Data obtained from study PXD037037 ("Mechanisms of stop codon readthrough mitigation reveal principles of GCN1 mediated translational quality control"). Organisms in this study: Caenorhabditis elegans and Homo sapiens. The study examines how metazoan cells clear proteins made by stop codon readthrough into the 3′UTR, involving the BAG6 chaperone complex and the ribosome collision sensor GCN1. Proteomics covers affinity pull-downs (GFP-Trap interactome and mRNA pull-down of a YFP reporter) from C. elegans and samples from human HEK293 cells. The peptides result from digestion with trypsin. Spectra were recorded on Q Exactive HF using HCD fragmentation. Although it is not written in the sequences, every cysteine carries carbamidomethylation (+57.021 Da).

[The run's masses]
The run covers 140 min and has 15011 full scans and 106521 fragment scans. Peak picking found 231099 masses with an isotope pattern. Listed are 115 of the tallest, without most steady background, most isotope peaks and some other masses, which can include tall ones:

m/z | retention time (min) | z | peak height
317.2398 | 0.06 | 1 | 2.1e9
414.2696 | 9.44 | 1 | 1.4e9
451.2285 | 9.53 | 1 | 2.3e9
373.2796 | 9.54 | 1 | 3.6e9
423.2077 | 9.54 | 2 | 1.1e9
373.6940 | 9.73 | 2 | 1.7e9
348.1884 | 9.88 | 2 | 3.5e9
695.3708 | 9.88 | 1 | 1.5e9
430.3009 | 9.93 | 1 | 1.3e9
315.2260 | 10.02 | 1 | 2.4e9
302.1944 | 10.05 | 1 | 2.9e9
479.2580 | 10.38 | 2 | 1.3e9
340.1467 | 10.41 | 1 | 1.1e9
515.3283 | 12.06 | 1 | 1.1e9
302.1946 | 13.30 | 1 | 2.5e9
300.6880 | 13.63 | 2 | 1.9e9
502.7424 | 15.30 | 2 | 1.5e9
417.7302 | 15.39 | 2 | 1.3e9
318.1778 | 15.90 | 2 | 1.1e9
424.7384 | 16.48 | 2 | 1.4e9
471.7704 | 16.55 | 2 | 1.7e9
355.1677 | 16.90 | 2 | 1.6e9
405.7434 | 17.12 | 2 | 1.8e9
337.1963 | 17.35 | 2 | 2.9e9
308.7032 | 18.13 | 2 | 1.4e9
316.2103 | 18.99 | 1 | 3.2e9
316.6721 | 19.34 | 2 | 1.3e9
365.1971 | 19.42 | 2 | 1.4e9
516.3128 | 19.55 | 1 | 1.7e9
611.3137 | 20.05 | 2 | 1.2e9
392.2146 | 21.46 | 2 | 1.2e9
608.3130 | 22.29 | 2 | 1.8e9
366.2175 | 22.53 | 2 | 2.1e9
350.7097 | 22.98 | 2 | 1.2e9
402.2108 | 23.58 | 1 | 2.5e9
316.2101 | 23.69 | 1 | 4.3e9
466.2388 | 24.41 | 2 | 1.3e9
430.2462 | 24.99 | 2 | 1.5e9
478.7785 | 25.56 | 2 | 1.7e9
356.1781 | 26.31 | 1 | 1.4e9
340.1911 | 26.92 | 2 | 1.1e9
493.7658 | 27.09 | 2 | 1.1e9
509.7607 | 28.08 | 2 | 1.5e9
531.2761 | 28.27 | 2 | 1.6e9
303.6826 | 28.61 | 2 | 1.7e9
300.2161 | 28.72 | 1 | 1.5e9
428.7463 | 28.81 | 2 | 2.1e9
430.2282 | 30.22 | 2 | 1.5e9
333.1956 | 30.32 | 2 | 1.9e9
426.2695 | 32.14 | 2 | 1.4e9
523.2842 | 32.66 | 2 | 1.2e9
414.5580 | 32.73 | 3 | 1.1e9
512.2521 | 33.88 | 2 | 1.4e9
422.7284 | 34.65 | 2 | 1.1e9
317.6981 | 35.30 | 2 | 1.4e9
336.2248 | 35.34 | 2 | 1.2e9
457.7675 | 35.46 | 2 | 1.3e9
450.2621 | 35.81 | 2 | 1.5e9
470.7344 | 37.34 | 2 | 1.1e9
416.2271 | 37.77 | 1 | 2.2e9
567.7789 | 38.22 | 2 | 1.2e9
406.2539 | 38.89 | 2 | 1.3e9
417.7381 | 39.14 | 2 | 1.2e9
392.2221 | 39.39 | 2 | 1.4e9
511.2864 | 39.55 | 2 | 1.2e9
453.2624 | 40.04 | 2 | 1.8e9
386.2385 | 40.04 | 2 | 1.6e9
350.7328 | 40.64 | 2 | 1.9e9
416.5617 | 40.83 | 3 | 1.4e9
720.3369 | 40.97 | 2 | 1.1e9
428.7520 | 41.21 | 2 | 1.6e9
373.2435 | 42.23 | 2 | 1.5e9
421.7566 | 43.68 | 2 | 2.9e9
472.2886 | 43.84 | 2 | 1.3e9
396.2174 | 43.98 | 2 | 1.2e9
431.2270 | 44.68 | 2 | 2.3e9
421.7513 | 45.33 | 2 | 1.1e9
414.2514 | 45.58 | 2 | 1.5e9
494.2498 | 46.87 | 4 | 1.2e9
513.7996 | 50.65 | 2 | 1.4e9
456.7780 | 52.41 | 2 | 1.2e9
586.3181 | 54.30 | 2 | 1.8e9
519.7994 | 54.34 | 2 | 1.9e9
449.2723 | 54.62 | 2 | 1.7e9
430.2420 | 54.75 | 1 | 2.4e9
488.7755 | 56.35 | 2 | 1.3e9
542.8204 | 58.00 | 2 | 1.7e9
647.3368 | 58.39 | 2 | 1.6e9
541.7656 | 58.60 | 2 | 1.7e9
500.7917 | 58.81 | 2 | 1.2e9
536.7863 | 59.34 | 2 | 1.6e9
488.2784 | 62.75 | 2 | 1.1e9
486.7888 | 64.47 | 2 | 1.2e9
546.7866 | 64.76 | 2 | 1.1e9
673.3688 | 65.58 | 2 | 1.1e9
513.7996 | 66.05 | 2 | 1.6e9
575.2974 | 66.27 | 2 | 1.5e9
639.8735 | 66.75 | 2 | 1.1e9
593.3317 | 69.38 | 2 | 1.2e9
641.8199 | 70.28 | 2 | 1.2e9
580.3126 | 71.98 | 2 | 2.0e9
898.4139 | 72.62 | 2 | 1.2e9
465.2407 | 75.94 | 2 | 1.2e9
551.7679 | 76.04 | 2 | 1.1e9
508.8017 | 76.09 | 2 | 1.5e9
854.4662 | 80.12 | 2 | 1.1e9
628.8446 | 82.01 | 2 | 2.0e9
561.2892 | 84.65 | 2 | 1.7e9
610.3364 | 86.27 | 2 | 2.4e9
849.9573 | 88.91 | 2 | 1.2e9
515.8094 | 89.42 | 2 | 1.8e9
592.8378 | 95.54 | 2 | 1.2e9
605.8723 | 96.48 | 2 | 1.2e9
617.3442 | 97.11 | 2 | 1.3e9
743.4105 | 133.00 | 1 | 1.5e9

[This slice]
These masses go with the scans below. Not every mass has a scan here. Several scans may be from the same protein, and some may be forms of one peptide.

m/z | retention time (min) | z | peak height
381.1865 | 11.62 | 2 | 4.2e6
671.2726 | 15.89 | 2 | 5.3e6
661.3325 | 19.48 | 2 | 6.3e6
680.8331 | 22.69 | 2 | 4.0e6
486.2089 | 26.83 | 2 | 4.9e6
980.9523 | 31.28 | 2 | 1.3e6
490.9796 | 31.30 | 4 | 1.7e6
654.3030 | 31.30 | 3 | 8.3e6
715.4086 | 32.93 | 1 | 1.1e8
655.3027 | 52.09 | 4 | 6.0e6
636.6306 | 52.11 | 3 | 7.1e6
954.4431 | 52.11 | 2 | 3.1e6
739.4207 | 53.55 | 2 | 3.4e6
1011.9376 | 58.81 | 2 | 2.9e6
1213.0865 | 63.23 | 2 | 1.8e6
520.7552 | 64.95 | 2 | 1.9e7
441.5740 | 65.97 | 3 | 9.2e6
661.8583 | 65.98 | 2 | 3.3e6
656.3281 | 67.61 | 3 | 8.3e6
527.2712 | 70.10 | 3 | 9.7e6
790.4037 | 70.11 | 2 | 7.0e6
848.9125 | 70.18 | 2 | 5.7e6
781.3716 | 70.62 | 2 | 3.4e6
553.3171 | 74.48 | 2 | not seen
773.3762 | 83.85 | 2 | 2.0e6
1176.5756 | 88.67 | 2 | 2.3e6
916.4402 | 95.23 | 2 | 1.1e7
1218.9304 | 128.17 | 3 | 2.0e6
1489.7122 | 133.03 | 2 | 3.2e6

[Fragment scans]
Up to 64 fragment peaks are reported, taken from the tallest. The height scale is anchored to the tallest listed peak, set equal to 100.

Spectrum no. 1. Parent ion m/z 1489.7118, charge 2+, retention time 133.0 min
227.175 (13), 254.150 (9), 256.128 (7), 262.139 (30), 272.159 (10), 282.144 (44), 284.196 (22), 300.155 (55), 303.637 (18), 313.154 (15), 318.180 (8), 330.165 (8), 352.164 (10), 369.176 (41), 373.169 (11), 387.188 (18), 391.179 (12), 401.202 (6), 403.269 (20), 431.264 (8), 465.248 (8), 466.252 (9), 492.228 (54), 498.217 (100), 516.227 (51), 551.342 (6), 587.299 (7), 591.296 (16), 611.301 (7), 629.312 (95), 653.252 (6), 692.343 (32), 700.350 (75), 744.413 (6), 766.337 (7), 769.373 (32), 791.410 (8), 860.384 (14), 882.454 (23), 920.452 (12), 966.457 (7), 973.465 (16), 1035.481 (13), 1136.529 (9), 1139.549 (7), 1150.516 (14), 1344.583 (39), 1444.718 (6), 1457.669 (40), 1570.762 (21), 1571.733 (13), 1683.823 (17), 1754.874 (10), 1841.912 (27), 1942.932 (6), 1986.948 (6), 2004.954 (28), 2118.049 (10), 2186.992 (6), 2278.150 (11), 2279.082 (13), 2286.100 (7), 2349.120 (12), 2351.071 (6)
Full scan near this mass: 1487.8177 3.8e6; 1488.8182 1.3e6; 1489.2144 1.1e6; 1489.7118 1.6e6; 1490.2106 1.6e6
Peptide call: unidentified

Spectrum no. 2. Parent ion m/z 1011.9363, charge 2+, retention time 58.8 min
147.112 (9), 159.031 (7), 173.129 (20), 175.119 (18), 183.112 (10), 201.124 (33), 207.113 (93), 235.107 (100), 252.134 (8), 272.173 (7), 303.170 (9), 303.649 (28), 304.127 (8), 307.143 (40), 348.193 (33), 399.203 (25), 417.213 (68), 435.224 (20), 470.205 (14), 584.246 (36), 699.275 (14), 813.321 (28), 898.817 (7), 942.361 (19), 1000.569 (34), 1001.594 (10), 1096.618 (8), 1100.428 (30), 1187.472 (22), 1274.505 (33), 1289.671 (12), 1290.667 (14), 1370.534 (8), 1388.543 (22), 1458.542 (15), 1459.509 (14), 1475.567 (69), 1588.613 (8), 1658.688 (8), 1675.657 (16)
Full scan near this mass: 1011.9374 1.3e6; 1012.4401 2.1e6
Peptide call: SFISISNSSSAENDNYCK (secure, 99%)
From: Endoribonuclease Dicer (DICER1, Q9UPY3, Homo sapiens)
What each peak is:
y1 147.11
y2 307.14
y3 470.21
y4 584.25
y5 699.28
y6 813.32
y7 942.36
y9 1100.43
y10 1187.47
y11 1274.51
y12 1388.54
y13 1475.57
y15 1675.66
b2 235.11
b3 348.19
b4 435.22
y12-H2O 1370.53
y13-NH3 1458.54
b4-H2O 417.21
a2 207.11
internal IS-CO 173.13
internal IS-H2O 183.11
internal IS 201.12

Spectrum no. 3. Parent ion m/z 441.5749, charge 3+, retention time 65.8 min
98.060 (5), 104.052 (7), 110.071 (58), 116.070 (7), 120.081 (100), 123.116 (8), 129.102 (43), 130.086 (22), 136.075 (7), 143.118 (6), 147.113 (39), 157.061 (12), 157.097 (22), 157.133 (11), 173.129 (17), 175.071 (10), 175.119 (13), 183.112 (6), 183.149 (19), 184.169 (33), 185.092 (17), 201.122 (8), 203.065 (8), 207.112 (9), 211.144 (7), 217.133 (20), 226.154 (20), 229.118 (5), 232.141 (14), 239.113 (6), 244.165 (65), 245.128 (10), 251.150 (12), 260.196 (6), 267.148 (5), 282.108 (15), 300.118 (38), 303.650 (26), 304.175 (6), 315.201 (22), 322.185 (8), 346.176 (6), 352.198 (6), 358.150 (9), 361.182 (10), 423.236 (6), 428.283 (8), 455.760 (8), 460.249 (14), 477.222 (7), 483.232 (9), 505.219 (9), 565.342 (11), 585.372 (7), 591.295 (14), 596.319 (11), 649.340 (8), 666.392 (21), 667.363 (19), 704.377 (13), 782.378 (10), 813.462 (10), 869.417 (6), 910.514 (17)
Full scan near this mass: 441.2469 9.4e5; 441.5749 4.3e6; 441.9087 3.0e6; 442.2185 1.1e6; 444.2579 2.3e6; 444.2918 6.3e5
Peptide call: LPSDPFTHLAPK (secure, 99%)
From: Endoribonuclease Dicer (DICER1, Q9UPY3, Homo sapiens)
What each peak is:
y1 147.11
y2 244.17
y3 315.20
y4 428.28
y5 565.34
y6 666.39
y7 813.46
y8 910.51
y8++ 455.76
b2 211.14
y1-H2O 129.10
y1-NH3 130.09
y2-H2O 226.15
a2 183.15
internal PS-CO 157.10
internal SD-CO 175.07
internal PS 185.09
internal SD 203.07
internal PF-CO 217.13
internal TH 239.11
internal PF 245.13
internal HL 251.15
internal PSD-H2O 282.11
internal PSD 300.12
internal HLA 322.19
internal PFT 346.18
internal THL 352.20
internal THLA 423.24
internal PFTH 483.23
internal PFTHL 596.32
immonium H 110.07
immonium F 120.08

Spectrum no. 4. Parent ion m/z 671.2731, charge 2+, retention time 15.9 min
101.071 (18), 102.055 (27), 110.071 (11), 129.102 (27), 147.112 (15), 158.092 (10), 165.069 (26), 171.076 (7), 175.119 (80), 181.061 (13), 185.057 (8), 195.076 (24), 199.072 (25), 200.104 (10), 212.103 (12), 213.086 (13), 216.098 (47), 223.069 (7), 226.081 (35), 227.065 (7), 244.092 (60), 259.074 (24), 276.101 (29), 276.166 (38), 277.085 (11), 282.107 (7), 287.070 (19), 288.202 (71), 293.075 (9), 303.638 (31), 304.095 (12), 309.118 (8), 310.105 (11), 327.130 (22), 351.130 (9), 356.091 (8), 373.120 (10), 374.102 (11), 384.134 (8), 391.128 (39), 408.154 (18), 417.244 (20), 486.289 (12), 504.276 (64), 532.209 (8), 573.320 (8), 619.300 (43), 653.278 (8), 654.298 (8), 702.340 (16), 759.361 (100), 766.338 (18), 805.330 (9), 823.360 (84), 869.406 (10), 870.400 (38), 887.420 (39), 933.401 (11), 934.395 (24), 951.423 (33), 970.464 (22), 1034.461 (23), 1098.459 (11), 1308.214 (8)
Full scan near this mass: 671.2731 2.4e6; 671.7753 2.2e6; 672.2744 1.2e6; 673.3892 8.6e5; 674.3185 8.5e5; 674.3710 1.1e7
Peptide call: NEM[+15.9949]QGM[+15.9949]DSELR (secure, 99%)
From: Endoribonuclease Dicer (DICER1, Q9UPY3, Homo sapiens)
What each peak is:
y1 175.12
y2 288.20
y3 417.24
y4 504.28
y5 619.30
y6 766.34
y7 823.36
y8 951.42
y9 1098.46
b2 244.09
b3 391.13
y1-NH3 158.09
y6-CH4SO 702.34
y7-CH4SO 759.36
y8-CH4SO 887.42
y8-H2O 933.40
y8-NH3 934.40
y9-CH4SO 1034.46
b2-H2O 226.08
b2-NH3 227.07
b3-CH4SO 327.13
b3-H2O 373.12
b3-NH3 374.10
a2 216.10
internal EM[+15.9949]-H2O 259.07
internal M[+15.9949]Q 276.10
internal EM[+15.9949] 277.09
immonium Q 101.07
immonium E 102.06

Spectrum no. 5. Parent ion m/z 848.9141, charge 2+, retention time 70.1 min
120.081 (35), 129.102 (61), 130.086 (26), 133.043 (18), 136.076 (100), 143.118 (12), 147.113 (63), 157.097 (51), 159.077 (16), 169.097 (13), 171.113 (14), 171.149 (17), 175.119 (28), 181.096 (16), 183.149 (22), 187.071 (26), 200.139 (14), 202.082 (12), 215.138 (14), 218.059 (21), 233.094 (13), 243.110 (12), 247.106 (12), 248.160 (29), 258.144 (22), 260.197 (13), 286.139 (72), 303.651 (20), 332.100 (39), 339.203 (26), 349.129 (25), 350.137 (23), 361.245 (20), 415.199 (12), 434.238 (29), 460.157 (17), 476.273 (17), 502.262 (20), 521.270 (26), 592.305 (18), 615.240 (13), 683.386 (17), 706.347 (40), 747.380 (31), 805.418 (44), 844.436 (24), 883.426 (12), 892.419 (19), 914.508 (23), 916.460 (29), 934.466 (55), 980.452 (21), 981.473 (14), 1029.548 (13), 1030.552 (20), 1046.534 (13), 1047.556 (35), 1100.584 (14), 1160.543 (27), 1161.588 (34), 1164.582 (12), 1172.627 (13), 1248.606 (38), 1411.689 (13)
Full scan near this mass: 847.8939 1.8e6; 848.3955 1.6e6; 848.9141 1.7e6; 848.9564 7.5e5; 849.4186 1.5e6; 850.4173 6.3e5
Peptide call: VGEYSNLEVNASWTK (secure, 99%)
From: Endoribonuclease Dicer (DICER1, Q9UPY3, Homo sapiens)
What each peak is:
y1 147.11
y2 248.16
y3 434.24
y4 521.27
y5 592.31
y6 706.35
y7 805.42
y8 934.47
y9 1047.56
y10 1161.59
y11 1248.61
y12 1411.69
b2 157.10
b3 286.14
b8 892.42
y1-NH3 130.09
y8-H2O 916.46
y9-H2O 1029.55
a2 129.10
a3 258.14
internal AS 159.08
internal GE 187.07
internal SN 202.08
internal GEY 350.14
immonium Y 136.08

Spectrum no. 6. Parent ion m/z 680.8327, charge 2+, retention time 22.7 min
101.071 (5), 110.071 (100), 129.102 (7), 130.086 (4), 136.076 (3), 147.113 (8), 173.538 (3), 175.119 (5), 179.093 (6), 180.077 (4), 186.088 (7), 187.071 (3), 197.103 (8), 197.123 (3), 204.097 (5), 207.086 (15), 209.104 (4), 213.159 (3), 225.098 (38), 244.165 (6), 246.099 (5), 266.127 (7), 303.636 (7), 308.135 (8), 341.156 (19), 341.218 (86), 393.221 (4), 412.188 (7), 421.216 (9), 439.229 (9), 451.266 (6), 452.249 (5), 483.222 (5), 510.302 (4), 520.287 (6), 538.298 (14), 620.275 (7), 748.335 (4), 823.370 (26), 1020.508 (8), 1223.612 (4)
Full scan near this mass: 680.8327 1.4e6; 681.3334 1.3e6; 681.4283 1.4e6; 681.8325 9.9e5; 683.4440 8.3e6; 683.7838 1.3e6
Peptide call: HSTIVPENAAHQG (secure, 99%)
From: Endoribonuclease Dicer (DICER1, Q9UPY3, Homo sapiens)
What each peak is:
y2 204.10
y3 341.16
y4 412.19
y8 823.37
y12 1223.61
b2 225.10
b4 439.23
b5 538.30
b10 1020.51
y2-H2O 186.09
y2-NH3 187.07
b2-H2O 207.09
b3-H2O 308.14
b4-H2O 421.22
b5-H2O 520.29
a2 197.10
a5 510.30
internal AH 209.10
internal IV 213.16
internal PENAAH 620.28
immonium Q 101.07
immonium H 110.07

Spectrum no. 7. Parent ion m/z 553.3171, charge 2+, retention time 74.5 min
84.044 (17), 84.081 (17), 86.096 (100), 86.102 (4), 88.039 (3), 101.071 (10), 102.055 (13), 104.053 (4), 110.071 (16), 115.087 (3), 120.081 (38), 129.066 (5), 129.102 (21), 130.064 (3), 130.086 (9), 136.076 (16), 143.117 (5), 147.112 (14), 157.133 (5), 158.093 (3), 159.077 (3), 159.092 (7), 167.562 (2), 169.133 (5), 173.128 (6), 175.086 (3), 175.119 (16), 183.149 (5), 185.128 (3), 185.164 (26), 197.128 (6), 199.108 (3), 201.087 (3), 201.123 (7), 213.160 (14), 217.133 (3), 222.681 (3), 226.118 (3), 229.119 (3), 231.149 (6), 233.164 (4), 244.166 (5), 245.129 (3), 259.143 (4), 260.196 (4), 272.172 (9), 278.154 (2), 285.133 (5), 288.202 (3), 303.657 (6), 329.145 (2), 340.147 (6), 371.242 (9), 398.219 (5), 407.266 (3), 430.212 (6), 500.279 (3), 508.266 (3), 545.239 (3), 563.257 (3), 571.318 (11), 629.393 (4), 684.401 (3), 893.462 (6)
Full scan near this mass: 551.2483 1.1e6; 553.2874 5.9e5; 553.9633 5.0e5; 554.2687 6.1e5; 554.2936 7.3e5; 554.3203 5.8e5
Peptide call: unknown

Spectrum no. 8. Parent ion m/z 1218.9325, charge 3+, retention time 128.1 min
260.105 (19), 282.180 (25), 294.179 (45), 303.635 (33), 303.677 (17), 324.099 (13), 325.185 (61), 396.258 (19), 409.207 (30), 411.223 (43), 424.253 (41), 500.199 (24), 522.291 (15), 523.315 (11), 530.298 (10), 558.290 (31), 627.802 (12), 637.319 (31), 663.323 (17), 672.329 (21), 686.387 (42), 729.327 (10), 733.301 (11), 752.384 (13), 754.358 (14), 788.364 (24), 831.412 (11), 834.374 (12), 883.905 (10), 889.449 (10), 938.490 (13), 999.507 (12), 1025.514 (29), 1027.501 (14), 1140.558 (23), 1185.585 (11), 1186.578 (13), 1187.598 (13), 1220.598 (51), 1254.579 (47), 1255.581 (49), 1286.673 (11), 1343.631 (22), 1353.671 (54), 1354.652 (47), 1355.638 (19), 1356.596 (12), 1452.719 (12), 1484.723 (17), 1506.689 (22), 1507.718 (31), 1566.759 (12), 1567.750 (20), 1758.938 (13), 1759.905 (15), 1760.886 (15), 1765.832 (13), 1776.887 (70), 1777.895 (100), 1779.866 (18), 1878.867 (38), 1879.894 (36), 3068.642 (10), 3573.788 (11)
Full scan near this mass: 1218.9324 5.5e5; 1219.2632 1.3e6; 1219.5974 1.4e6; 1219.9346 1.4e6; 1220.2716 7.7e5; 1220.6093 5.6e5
Peptide call: PALEFKPTDADSAYCVLPLNVVNDSSTLDIDFK (secure, 99%)
From: Endoribonuclease Dicer (DICER1, Q9UPY3, Homo sapiens)
What each peak is:
y2 294.18
y3 409.21
y4 522.29
y5 637.32
y8 938.49
y9 1025.51
y10 1140.56
y11 1254.58
y11++ 627.80
y12 1353.67
y13 1452.72
y14 1566.76
y16 1776.89
y32+++ 1186.58
b3 282.18
b4 411.22
b5 558.29
b6 686.39
b9 999.51
b11 1185.59
b13 1343.63
b13++ 672.33
b14 1506.69
b16 1765.83
b17 1878.87
y15-H2O++ 831.41
y16-NH3 1759.91
b12-NH3 1255.58
b13-H2O++ 663.32
a5 530.30
internal CV 260.11
internal YC 324.10
internal PLN 325.19
internal PLNV 424.25
internal PTDAD 500.20
y14 13C 1567.75
y16 13C 1777.90

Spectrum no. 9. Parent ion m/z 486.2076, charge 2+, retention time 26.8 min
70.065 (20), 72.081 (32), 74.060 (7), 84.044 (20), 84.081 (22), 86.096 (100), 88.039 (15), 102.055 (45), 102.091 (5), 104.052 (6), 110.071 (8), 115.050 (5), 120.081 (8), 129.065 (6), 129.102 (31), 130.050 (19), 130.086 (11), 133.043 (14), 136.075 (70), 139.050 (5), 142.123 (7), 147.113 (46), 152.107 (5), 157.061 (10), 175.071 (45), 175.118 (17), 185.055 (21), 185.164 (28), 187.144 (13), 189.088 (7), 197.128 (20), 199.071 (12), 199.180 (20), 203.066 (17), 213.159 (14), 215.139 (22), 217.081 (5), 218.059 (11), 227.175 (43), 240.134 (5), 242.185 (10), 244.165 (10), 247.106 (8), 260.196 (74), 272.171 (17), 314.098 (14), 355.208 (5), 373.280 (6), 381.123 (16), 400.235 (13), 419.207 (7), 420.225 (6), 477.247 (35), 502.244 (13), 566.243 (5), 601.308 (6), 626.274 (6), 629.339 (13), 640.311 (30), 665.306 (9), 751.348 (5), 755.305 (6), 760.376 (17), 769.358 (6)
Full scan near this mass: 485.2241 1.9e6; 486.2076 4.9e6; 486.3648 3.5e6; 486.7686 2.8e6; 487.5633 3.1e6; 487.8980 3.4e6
Peptide call: DSEYGCLK (secure, 99%)
From: Endoribonuclease Dicer (DICER1, Q9UPY3, Homo sapiens)
What each peak is:
y1 147.11
y2 260.20
y3 420.23
y4 477.25
y5 640.31
y6 769.36
b2 203.07
y1-H2O 129.10
y1-NH3 130.09
y2-H2O 242.19
y6-H2O 751.35
b2-H2O 185.06
b3-H2O 314.10
a1 88.04
a2 175.07
internal SE-CO 189.09
internal SE-H2O 199.07
internal SE 217.08
internal GC 218.06
internal YGC 381.12
immonium E-H2O 84.04
immonium K-NH3 84.08
immonium L/I 86.10
immonium E 102.06
immonium C(cam) 133.04
immonium Y 136.08

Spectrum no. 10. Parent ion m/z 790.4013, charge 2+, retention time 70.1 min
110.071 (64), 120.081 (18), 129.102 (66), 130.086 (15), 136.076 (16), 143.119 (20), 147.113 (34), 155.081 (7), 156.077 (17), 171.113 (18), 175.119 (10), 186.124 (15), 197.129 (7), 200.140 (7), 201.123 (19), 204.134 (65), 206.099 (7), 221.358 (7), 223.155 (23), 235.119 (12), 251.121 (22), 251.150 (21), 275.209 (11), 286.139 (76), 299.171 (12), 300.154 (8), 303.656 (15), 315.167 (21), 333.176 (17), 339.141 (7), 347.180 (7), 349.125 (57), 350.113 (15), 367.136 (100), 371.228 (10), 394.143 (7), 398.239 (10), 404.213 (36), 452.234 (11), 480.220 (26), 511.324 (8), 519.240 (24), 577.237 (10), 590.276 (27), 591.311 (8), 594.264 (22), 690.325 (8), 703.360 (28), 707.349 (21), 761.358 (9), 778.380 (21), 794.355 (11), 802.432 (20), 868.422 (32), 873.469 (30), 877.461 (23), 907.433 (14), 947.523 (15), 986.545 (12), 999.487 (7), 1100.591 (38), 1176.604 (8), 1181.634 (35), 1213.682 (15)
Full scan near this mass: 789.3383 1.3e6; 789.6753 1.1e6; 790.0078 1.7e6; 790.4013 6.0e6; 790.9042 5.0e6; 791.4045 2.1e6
Peptide call: NDHINLAVLADAEGK (secure, 99%)
From: Uncharacterized protein KIAA2013 (KIAA2013, Q8IYS2, Homo sapiens)
What each peak is:
y1 147.11
y2 204.13
y3 333.18
y4 404.21
y5 519.24
y6 590.28
y7 703.36
y8 802.43
y9 873.47
y10 986.55
y11 1100.59
y12 1213.68
b3 367.14
b4 480.22
b5 594.26
b6 707.35
b7 778.38
b8 877.46
b11 1176.60
y1-H2O 129.10
y1-NH3 130.09
y2-H2O 186.12
y3-H2O 315.17
b3-H2O 349.13
b3-NH3 350.11
b5-NH3 577.24
b6-NH3 690.33
b7-NH3 761.36
a3 339.14
internal AV-CO 143.12
internal AV 171.11
internal HI-CO 223.16
internal HI 251.15
internal NLA 299.17
internal LAD 300.15
internal NLAV 398.24
immonium H 110.07

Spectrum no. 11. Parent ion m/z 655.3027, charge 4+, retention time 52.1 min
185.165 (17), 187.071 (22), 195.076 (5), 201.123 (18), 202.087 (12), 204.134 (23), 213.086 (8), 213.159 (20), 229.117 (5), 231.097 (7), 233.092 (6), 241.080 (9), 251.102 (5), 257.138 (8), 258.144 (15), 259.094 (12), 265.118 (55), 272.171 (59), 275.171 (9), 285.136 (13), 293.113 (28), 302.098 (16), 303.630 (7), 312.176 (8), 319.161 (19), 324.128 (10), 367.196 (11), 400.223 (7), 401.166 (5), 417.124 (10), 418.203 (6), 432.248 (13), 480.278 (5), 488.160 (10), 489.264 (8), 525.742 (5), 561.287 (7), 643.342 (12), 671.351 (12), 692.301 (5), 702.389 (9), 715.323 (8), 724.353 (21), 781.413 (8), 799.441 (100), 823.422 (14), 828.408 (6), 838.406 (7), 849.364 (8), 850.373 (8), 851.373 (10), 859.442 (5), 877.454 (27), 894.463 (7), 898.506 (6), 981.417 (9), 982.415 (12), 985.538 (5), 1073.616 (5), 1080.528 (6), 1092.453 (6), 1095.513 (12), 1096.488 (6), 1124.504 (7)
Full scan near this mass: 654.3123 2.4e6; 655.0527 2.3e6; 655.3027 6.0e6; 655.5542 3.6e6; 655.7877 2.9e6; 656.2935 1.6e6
Peptide call: YEEELDLHDEEETSVPGRPGSTK selected as M+1 (probable, 90%)
From: Endoribonuclease Dicer (DICER1, Q9UPY3, Homo sapiens)
What each peak is:
y5 489.26
y7 702.39
y8 799.44
y8++ 400.22
y9 898.51
y10 985.54
b2 293.11
a2 265.12

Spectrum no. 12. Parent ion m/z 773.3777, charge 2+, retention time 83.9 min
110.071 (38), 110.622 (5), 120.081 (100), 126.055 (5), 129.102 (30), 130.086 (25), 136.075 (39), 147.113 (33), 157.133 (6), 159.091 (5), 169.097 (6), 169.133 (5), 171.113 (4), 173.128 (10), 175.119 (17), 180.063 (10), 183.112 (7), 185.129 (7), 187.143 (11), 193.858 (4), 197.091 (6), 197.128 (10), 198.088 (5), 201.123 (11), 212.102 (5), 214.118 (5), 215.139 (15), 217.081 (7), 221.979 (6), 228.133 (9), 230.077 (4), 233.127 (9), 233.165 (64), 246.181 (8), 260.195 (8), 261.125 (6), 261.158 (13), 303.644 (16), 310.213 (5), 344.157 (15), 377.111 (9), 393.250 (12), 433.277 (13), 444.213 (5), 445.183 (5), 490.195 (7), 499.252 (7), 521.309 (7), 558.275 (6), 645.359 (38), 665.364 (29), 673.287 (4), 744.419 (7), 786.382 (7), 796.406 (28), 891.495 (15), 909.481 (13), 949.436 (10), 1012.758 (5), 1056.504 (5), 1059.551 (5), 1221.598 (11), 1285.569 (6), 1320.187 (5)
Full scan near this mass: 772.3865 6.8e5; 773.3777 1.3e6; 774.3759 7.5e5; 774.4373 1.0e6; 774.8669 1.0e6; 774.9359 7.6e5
Peptide call: FIDNM[+15.9949]LMGSGAFVK (secure, 99%)
From: Endoribonuclease Dicer (DICER1, Q9UPY3, Homo sapiens)
What each peak is:
y1 147.11
y2 246.18
y3 393.25
y5 521.31
y7 665.36
y8 796.41
y9 909.48
y10 1056.50
y12 1285.57
b2 261.16
y1-H2O 129.10
y1-NH3 130.09
y12-CH4SO 1221.60
a2 233.17
internal DN 230.08
internal M[+15.9949]L 261.13
internal DNM[+15.9949] 377.11
internal IDNM[+15.9949] 490.20
immonium F 120.08

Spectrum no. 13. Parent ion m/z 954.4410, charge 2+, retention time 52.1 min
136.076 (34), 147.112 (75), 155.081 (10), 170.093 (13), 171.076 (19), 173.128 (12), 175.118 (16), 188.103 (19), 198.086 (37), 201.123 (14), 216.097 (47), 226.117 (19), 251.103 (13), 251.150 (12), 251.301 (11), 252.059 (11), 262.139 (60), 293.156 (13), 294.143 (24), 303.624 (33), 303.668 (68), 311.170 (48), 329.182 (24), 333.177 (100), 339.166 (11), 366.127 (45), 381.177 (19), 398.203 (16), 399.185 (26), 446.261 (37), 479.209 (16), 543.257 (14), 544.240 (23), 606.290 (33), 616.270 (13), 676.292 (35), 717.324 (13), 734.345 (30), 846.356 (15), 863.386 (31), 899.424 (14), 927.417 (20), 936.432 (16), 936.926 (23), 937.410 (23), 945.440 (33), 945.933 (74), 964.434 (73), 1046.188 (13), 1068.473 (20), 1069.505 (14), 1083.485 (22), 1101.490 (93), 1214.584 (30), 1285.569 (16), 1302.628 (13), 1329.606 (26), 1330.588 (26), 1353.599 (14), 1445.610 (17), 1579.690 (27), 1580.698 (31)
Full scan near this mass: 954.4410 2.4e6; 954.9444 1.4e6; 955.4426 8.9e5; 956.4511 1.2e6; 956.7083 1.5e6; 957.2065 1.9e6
Peptide call: QSISYDLHTEQCIADK (secure, 99%)
From: Endoribonuclease Dicer (DICER1, Q9UPY3, Homo sapiens)
What each peak is:
y1 147.11
y2 262.14
y3 333.18
y4 446.26
y5 606.29
y6 734.35
y7 863.39
y8 964.43
y9 1101.49
y10 1214.58
y11 1329.61
y13 1579.69
b2 216.10
b3 329.18
y6-NH3 717.32
y7-NH3 846.36
y9-H2O 1083.49
b2-H2O 198.09
b3-H2O 311.17
b4-H2O 398.20
b4-NH3 399.19
b6-H2O 676.29
b8-NH3 927.42
b11-NH3 1285.57
b12-NH3 1445.61
a2 188.10
parent-H2O++ 945.44
parent-NH3++ 945.93
internal SI-CO 173.13
internal SI 201.12
internal SY 251.10
internal LH 251.15
internal SYD 366.13
internal ISYD 479.21
immonium Y 136.08
y13 13C 1580.70

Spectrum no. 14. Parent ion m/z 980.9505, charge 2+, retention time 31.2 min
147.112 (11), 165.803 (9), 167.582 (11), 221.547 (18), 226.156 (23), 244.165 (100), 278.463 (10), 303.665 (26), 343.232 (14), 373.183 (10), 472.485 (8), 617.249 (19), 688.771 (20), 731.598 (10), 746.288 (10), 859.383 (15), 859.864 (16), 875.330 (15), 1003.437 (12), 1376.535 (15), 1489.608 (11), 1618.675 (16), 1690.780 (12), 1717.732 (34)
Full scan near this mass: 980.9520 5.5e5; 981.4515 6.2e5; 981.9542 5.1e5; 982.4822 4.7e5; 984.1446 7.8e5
Peptide call: RSEEDEEKEEDIEVPK (secure, 98%)
From: Endoribonuclease Dicer (DICER1, Q9UPY3, Homo sapiens)
What each peak is:
y1 147.11
y2 244.17
y3 343.23
b3 373.18
b5 617.25
b6 746.29
b7 875.33
b8 1003.44
b11 1376.54
b11++ 688.77
b12 1489.61
b13 1618.68
b14 1717.73
b14++ 859.38
y2-H2O 226.16

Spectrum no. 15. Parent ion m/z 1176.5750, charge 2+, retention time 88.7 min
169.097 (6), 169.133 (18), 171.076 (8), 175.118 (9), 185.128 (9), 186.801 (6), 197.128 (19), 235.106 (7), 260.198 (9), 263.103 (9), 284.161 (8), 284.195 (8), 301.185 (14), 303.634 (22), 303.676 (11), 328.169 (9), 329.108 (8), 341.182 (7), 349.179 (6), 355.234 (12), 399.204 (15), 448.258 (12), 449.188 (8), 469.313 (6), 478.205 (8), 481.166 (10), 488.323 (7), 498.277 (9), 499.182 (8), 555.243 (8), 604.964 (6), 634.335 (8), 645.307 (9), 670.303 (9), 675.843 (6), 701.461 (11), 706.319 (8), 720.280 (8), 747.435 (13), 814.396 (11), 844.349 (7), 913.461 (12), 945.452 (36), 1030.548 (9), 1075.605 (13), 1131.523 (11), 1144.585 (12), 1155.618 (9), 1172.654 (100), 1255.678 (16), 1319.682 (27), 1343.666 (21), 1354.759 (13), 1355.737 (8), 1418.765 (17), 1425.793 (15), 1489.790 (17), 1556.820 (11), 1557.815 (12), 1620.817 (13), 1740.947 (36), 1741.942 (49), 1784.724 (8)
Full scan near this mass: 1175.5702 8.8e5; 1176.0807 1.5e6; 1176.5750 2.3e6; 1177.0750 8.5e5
Peptide call: STSDGSPVMAVM[+15.9949]PGTTDTIQVLK selected as M+1 (probable, 90%)
From: Endoribonuclease Dicer (DICER1, Q9UPY3, Homo sapiens)
What each peak is:
y2 260.20
y6 701.46
y10 1075.61
y11 1172.65
y12 1319.68
y13 1418.77
y14 1489.79
y15 1620.82
y4-H2O 469.31
y11-NH3 1155.62
y13-CH4SO 1354.76
y14-CH4SO 1425.79
b2-H2O 171.08
b9-H2O 844.35
internal SPV 284.16
internal PVM 328.17
internal GSPV 341.18
internal PVMA 399.20
internal MAVM[+15.9949] 449.19
internal PVMAV 498.28
internal PVMAVM[+15.9949] 645.31

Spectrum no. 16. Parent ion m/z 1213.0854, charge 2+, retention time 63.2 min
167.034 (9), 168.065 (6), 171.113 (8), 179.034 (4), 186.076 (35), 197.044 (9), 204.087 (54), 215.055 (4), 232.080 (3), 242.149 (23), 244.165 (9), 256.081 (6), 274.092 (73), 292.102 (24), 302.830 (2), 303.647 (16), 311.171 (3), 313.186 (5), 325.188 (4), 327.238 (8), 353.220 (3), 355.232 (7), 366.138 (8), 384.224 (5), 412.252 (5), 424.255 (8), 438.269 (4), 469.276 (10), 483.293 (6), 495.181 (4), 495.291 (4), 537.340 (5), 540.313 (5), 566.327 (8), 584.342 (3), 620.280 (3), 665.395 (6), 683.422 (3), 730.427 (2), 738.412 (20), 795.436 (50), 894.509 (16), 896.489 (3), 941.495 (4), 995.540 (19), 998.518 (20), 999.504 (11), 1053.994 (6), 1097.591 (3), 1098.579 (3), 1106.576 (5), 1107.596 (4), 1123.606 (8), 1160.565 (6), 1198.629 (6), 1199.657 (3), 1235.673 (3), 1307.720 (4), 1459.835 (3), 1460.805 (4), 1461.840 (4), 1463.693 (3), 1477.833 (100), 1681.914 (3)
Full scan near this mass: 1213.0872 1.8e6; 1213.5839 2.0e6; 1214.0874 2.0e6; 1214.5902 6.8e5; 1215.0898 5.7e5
Peptide call: VAALQTVGPTAGPAPK + O-linked sugar of composition HexNAc1Hex1NeuAc2 (+947.323 Da) (site open) (probable, 90%)
From: Uncharacterized protein KIAA2013 (KIAA2013, Q8IYS2, Homo sapiens)
What each peak is:
y2 244.17
y4 412.25
y5 469.28
y6 540.31
y8 738.41
y9 795.44
y10 894.51
y11 995.54
y12 1123.61
y14 1307.72
b2 171.11
b3 242.15
b4 355.23
b5 483.29
b6 584.34
y12-NH3 1106.58
b6-H2O 566.33
b7-H2O 665.40
a4 327.24
oxonium HexNAc-2H2O 168.07
oxonium HexNAc-H2O 186.08
oxonium HexNAc 204.09
oxonium NeuAc-H2O 274.09
oxonium NeuAc 292.10
oxonium HexHexNAc 366.14
Y0 1477.83
internal ALQ 313.19
internal AALQ 384.22

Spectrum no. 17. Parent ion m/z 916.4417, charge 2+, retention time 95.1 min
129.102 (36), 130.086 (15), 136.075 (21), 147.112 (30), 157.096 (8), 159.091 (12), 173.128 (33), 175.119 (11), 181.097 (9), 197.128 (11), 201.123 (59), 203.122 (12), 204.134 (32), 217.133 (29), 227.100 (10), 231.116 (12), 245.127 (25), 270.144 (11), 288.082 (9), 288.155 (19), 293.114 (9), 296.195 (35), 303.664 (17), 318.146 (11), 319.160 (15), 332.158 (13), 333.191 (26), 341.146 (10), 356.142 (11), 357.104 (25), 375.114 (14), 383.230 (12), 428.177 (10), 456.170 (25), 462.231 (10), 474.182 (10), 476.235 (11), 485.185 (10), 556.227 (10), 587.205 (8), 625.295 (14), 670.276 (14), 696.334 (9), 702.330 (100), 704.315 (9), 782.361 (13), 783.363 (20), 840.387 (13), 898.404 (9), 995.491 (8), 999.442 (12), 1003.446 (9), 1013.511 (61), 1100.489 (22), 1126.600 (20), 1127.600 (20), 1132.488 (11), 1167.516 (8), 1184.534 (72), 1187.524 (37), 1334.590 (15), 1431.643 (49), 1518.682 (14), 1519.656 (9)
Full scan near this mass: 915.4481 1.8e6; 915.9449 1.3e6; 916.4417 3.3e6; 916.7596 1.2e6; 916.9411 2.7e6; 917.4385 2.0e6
Peptide call: ISLSPFSTTDSAYEWK (secure, 99%)
From: Endoribonuclease Dicer (DICER1, Q9UPY3, Homo sapiens)
What each peak is:
y1 147.11
y2 333.19
y3 462.23
y4 625.30
y5 696.33
y6 783.36
y7 898.40
y8 999.44
y9 1100.49
y10 1187.52
y11 1334.59
y12 1431.64
y13 1518.68
b2 201.12
y1-H2O 129.10
y1-NH3 130.09
b3-H2O 296.20
b4-H2O 383.23
a2 173.13
internal SLS-H2O 270.14
internal SLS 288.16
internal SPF 332.16
immonium Y 136.08
immonium W 159.09

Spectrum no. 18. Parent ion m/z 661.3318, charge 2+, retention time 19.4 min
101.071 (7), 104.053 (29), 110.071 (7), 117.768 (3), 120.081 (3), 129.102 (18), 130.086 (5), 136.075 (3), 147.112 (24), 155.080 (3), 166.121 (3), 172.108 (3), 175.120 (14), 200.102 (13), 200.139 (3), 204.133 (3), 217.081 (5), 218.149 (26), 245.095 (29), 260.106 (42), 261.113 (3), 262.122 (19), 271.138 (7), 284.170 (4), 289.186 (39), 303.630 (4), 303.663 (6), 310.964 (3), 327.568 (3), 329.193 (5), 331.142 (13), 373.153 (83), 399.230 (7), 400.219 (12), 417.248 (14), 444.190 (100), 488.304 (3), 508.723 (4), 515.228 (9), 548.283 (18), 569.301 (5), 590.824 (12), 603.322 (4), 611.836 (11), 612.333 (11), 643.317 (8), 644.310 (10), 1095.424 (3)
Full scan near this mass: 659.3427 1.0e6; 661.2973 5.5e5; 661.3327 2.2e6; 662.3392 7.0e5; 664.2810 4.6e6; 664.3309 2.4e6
Peptide call: unidentified

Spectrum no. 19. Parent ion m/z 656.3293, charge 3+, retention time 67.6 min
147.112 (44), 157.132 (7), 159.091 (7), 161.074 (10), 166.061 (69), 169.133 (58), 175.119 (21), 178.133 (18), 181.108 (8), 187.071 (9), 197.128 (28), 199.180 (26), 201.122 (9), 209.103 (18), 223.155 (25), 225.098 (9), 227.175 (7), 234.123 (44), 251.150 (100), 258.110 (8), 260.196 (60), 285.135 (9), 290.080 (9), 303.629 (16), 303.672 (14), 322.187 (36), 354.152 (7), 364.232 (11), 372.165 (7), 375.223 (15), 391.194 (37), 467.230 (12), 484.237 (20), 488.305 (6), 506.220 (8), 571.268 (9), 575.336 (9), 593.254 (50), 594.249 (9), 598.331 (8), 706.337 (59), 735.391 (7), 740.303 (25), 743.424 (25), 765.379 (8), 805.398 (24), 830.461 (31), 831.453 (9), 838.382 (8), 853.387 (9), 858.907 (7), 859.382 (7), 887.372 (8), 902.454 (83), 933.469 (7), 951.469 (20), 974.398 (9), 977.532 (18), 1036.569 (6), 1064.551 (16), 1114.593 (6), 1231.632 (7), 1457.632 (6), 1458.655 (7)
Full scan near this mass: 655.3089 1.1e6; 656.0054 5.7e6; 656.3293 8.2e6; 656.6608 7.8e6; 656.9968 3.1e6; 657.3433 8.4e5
Peptide call: IHALCEEHFSPASLDLK (secure, 99%)
From: Endoribonuclease Dicer (DICER1, Q9UPY3, Homo sapiens)
What each peak is:
y1 147.11
y2 260.20
y3 375.22
y4 488.31
y5 575.34
y7 743.42
y8 830.46
y9 977.53
y10 1114.59
y15++ 858.91
b2 251.15
b3 322.19
b7 853.39
b6-H2O 706.34
a2 223.16
internal HFS 372.17
internal PASLD 484.24
Likely co-fragmented peptide: LLHSFHSELPVLSDSER [z=3] - y1 175.12, b2 227.18, b3 364.23, y3 391.19, y4 506.22, y5 593.25, b5 598.33, b6 735.39, y7 805.40, y8 902.45, b8 951.47, b9 1064.55

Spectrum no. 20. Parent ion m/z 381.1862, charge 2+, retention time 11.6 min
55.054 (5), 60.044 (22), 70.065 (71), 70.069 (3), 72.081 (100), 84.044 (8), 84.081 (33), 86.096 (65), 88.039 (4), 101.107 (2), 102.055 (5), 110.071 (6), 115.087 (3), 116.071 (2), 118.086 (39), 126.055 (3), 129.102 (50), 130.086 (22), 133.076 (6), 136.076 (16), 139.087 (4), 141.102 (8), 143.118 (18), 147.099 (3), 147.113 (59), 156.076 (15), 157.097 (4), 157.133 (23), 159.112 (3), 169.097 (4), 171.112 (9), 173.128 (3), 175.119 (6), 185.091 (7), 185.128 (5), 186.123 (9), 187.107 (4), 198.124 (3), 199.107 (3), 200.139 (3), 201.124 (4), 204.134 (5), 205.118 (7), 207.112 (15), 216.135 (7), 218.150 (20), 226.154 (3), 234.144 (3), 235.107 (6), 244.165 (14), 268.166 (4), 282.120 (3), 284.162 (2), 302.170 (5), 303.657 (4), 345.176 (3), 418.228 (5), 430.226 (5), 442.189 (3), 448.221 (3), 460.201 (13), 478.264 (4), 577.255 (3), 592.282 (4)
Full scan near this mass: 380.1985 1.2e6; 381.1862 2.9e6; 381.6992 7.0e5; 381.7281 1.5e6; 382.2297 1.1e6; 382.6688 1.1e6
Peptide call: SKEDPSV (probable, 95%)
From: Uncharacterized protein KIAA2013 (KIAA2013, Q8IYS2, Homo sapiens)
What each peak is:
y1 118.09
y2 205.12
y3 302.17
b2 216.14
b3 345.18
b4 460.20
y2-H2O 187.11
y3-H2O 284.16
b2-H2O 198.12
b2-NH3 199.11
b4-H2O 442.19
a1 60.04
immonium P 70.07
immonium V 72.08
immonium E-H2O 84.04
immonium K-NH3 84.08
immonium D 88.04
immonium K 101.11
immonium E 102.06

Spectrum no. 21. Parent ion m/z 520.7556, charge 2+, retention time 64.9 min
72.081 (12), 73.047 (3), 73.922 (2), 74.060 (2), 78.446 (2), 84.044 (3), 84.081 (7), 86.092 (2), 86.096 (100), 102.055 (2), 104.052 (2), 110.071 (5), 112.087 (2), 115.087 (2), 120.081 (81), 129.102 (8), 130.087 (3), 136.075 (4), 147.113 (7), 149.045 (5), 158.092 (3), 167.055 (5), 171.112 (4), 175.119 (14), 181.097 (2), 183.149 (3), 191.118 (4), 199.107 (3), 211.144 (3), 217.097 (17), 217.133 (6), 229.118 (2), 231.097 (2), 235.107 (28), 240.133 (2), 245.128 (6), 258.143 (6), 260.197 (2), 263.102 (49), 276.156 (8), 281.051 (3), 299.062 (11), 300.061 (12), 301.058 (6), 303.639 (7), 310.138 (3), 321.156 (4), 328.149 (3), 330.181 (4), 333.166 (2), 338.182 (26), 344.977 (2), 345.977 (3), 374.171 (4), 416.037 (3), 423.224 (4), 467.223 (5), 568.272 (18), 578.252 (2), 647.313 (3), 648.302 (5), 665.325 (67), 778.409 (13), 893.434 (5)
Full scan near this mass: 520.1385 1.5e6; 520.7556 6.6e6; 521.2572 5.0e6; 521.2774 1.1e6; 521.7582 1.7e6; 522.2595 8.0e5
Peptide call: FDLPTEYR (secure, 99%)
From: Endoribonuclease Dicer (DICER1, Q9UPY3, Homo sapiens)
What each peak is:
y1 175.12
y2 338.18
y3 467.22
y4 568.27
y5 665.33
y5++ 333.17
y6 778.41
y7 893.43
b2 263.10
y1-NH3 158.09
y2-NH3 321.16
y5-H2O 647.31
y5-NH3 648.30
a2 235.11
internal PT-CO 171.11
internal PT-H2O 181.10
internal LP-CO 183.15
internal PT 199.11
internal LP 211.14
internal DL 229.12
internal TE 231.10
internal PTE-H2O 310.14
internal PTE 328.15
immonium T 74.06
immonium E-H2O 84.04
immonium L/I 86.10
immonium E 102.06
immonium R-NH3 112.09
immonium F 120.08
immonium Y 136.08

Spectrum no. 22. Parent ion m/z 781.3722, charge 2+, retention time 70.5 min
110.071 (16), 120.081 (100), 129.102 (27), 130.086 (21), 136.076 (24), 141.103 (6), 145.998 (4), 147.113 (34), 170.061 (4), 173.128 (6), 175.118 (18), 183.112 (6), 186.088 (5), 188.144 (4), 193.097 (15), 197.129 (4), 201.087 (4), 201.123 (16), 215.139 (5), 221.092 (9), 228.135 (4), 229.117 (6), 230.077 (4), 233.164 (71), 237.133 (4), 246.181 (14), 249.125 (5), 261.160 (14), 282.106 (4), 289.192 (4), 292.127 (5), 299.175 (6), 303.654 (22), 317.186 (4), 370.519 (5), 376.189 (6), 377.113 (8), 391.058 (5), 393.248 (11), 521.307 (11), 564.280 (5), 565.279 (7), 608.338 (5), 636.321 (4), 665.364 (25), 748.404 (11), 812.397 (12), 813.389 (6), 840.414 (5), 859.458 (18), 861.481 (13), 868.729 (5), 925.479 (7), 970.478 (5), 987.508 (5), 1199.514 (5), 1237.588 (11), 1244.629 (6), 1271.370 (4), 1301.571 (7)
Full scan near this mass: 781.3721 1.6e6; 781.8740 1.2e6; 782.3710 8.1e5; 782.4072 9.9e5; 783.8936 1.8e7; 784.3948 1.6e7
Against scan 12, this peptide measures about 15.99 Da heavier. Shared peaks include that scan's b2, y1, y2, y3, y5 and y7. Moved by the same mass: that scan's y8 to 812.40, y9 to 925.48.
Peptide call: FIDNM[+15.9949]LM[+15.9949]GSGAFVK (secure, 99%)
From: Endoribonuclease Dicer (DICER1, Q9UPY3, Homo sapiens)
What each peak is:
y1 147.11
y2 246.18
y3 393.25
y5 521.31
y6 608.34
y7 665.36
y8 812.40
y9 925.48
b2 261.16
b3 376.19
y1-H2O 129.10
y1-NH3 130.09
y9-CH4SO 861.48
y12-CH4SO 1237.59
a2 233.16
internal ID-CO 201.12
internal ID 229.12
internal DN 230.08
internal DNM[+15.9949] 377.11
immonium F 120.08

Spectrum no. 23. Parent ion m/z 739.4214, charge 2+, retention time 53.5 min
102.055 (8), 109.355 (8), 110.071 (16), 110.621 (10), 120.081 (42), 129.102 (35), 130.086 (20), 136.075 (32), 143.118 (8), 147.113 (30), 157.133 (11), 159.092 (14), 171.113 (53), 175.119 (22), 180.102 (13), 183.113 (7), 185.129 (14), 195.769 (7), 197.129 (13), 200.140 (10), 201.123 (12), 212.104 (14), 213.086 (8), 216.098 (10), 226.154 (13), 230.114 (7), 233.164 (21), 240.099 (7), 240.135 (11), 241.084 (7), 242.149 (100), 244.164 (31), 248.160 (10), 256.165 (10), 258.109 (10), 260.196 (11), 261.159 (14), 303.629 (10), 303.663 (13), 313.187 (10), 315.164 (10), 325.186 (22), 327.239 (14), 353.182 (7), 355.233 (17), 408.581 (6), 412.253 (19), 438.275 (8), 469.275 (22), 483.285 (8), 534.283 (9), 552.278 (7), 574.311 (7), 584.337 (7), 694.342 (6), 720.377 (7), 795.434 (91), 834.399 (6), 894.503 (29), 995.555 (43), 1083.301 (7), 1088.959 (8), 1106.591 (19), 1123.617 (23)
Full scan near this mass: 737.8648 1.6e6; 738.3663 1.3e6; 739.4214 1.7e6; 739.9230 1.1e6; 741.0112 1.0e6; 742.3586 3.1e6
Peptide call: VAALQTVGPTAGPAPK (secure, 99%)
From: Uncharacterized protein KIAA2013 (KIAA2013, Q8IYS2, Homo sapiens)
What each peak is:
y1 147.11
y2 244.16
y4 412.25
y5 469.28
y9 795.43
y10 894.50
y11 995.56
y12 1123.62
b2 171.11
b3 242.15
b4 355.23
b5 483.29
b6 584.34
y1-H2O 129.10
y1-NH3 130.09
y2-H2O 226.15
y12-NH3 1106.59
a2 143.12
a4 327.24
internal AL-CO 157.13
internal TV-H2O 183.11
internal AL 185.13
internal TV 201.12
internal QT-H2O 212.10
internal QT 230.11
internal AAL 256.17
internal ALQ 313.19

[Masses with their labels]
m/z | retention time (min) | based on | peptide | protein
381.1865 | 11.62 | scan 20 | SKEDPSV | KIAA2013
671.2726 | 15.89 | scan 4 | NEM[+15.9949]QGM[+15.9949]DSELR | DICER1
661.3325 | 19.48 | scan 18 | unknown | -
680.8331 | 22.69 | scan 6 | HSTIVPENAAHQG | DICER1
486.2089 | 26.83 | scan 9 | DSEYGCLK | DICER1
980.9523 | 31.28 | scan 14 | RSEEDEEKEEDIEVPK | DICER1
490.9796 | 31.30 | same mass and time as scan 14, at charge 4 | RSEEDEEKEEDIEVPK | DICER1
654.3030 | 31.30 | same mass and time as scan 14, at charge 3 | RSEEDEEKEEDIEVPK | DICER1
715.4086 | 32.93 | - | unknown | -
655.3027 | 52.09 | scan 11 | YEEELDLHDEEETSVPGRPGSTK selected as M+1 | DICER1
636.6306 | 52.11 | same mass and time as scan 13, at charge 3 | QSISYDLHTEQCIADK | DICER1
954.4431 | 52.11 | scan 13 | QSISYDLHTEQCIADK | DICER1
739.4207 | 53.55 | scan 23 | VAALQTVGPTAGPAPK | KIAA2013
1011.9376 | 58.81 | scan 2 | SFISISNSSSAENDNYCK | DICER1
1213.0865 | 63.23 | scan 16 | VAALQTVGPTAGPAPK plus O-linked sugar of composition HexNAc1Hex1NeuAc2 (+947.323 Da), site not determined | KIAA2013
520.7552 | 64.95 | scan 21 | FDLPTEYR | DICER1
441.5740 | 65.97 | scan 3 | LPSDPFTHLAPK | DICER1
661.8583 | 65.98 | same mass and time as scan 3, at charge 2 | LPSDPFTHLAPK | DICER1
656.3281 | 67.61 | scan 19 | IHALCEEHFSPASLDLK | DICER1
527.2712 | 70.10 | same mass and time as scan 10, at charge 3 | NDHINLAVLADAEGK | KIAA2013
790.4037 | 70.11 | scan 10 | NDHINLAVLADAEGK | KIAA2013
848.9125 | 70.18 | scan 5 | VGEYSNLEVNASWTK | DICER1
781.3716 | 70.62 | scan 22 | FIDNM[+15.9949]LM[+15.9949]GSGAFVK | DICER1
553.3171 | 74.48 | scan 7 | unknown | -
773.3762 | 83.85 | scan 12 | FIDNM[+15.9949]LMGSGAFVK | DICER1
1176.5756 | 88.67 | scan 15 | STSDGSPVMAVM[+15.9949]PGTTDTIQVLK selected as M+1 | DICER1
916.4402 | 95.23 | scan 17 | ISLSPFSTTDSAYEWK | DICER1
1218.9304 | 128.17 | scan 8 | PALEFKPTDADSAYCVLPLNVVNDSSTLDIDFK | DICER1
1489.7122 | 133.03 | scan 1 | unknown | -

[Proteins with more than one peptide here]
- Scans 2, 3, 4, 5, 6, 8, 9, 11, 12, 13, 14, 15, 17, 19, 21 and 22: 15 peptides of Endoribonuclease Dicer (DICER1, Q9UPY3, Homo sapiens). These scans cover residues 121-135, 355-371, 537-544, 641-652, 722-744, 863-895, 1106-1136, 1250-1272, 1452-1465, 1467-1482, 1542-1557, 1636-1643 and 1780-1806 of its 1922 residues.
- Scans 10, 16, 20 and 23: 3 peptides of Uncharacterized protein KIAA2013 (KIAA2013, Q8IYS2, Homo sapiens). These scans cover residues 215-230, 490-504 and 628-634 of its 634 residues.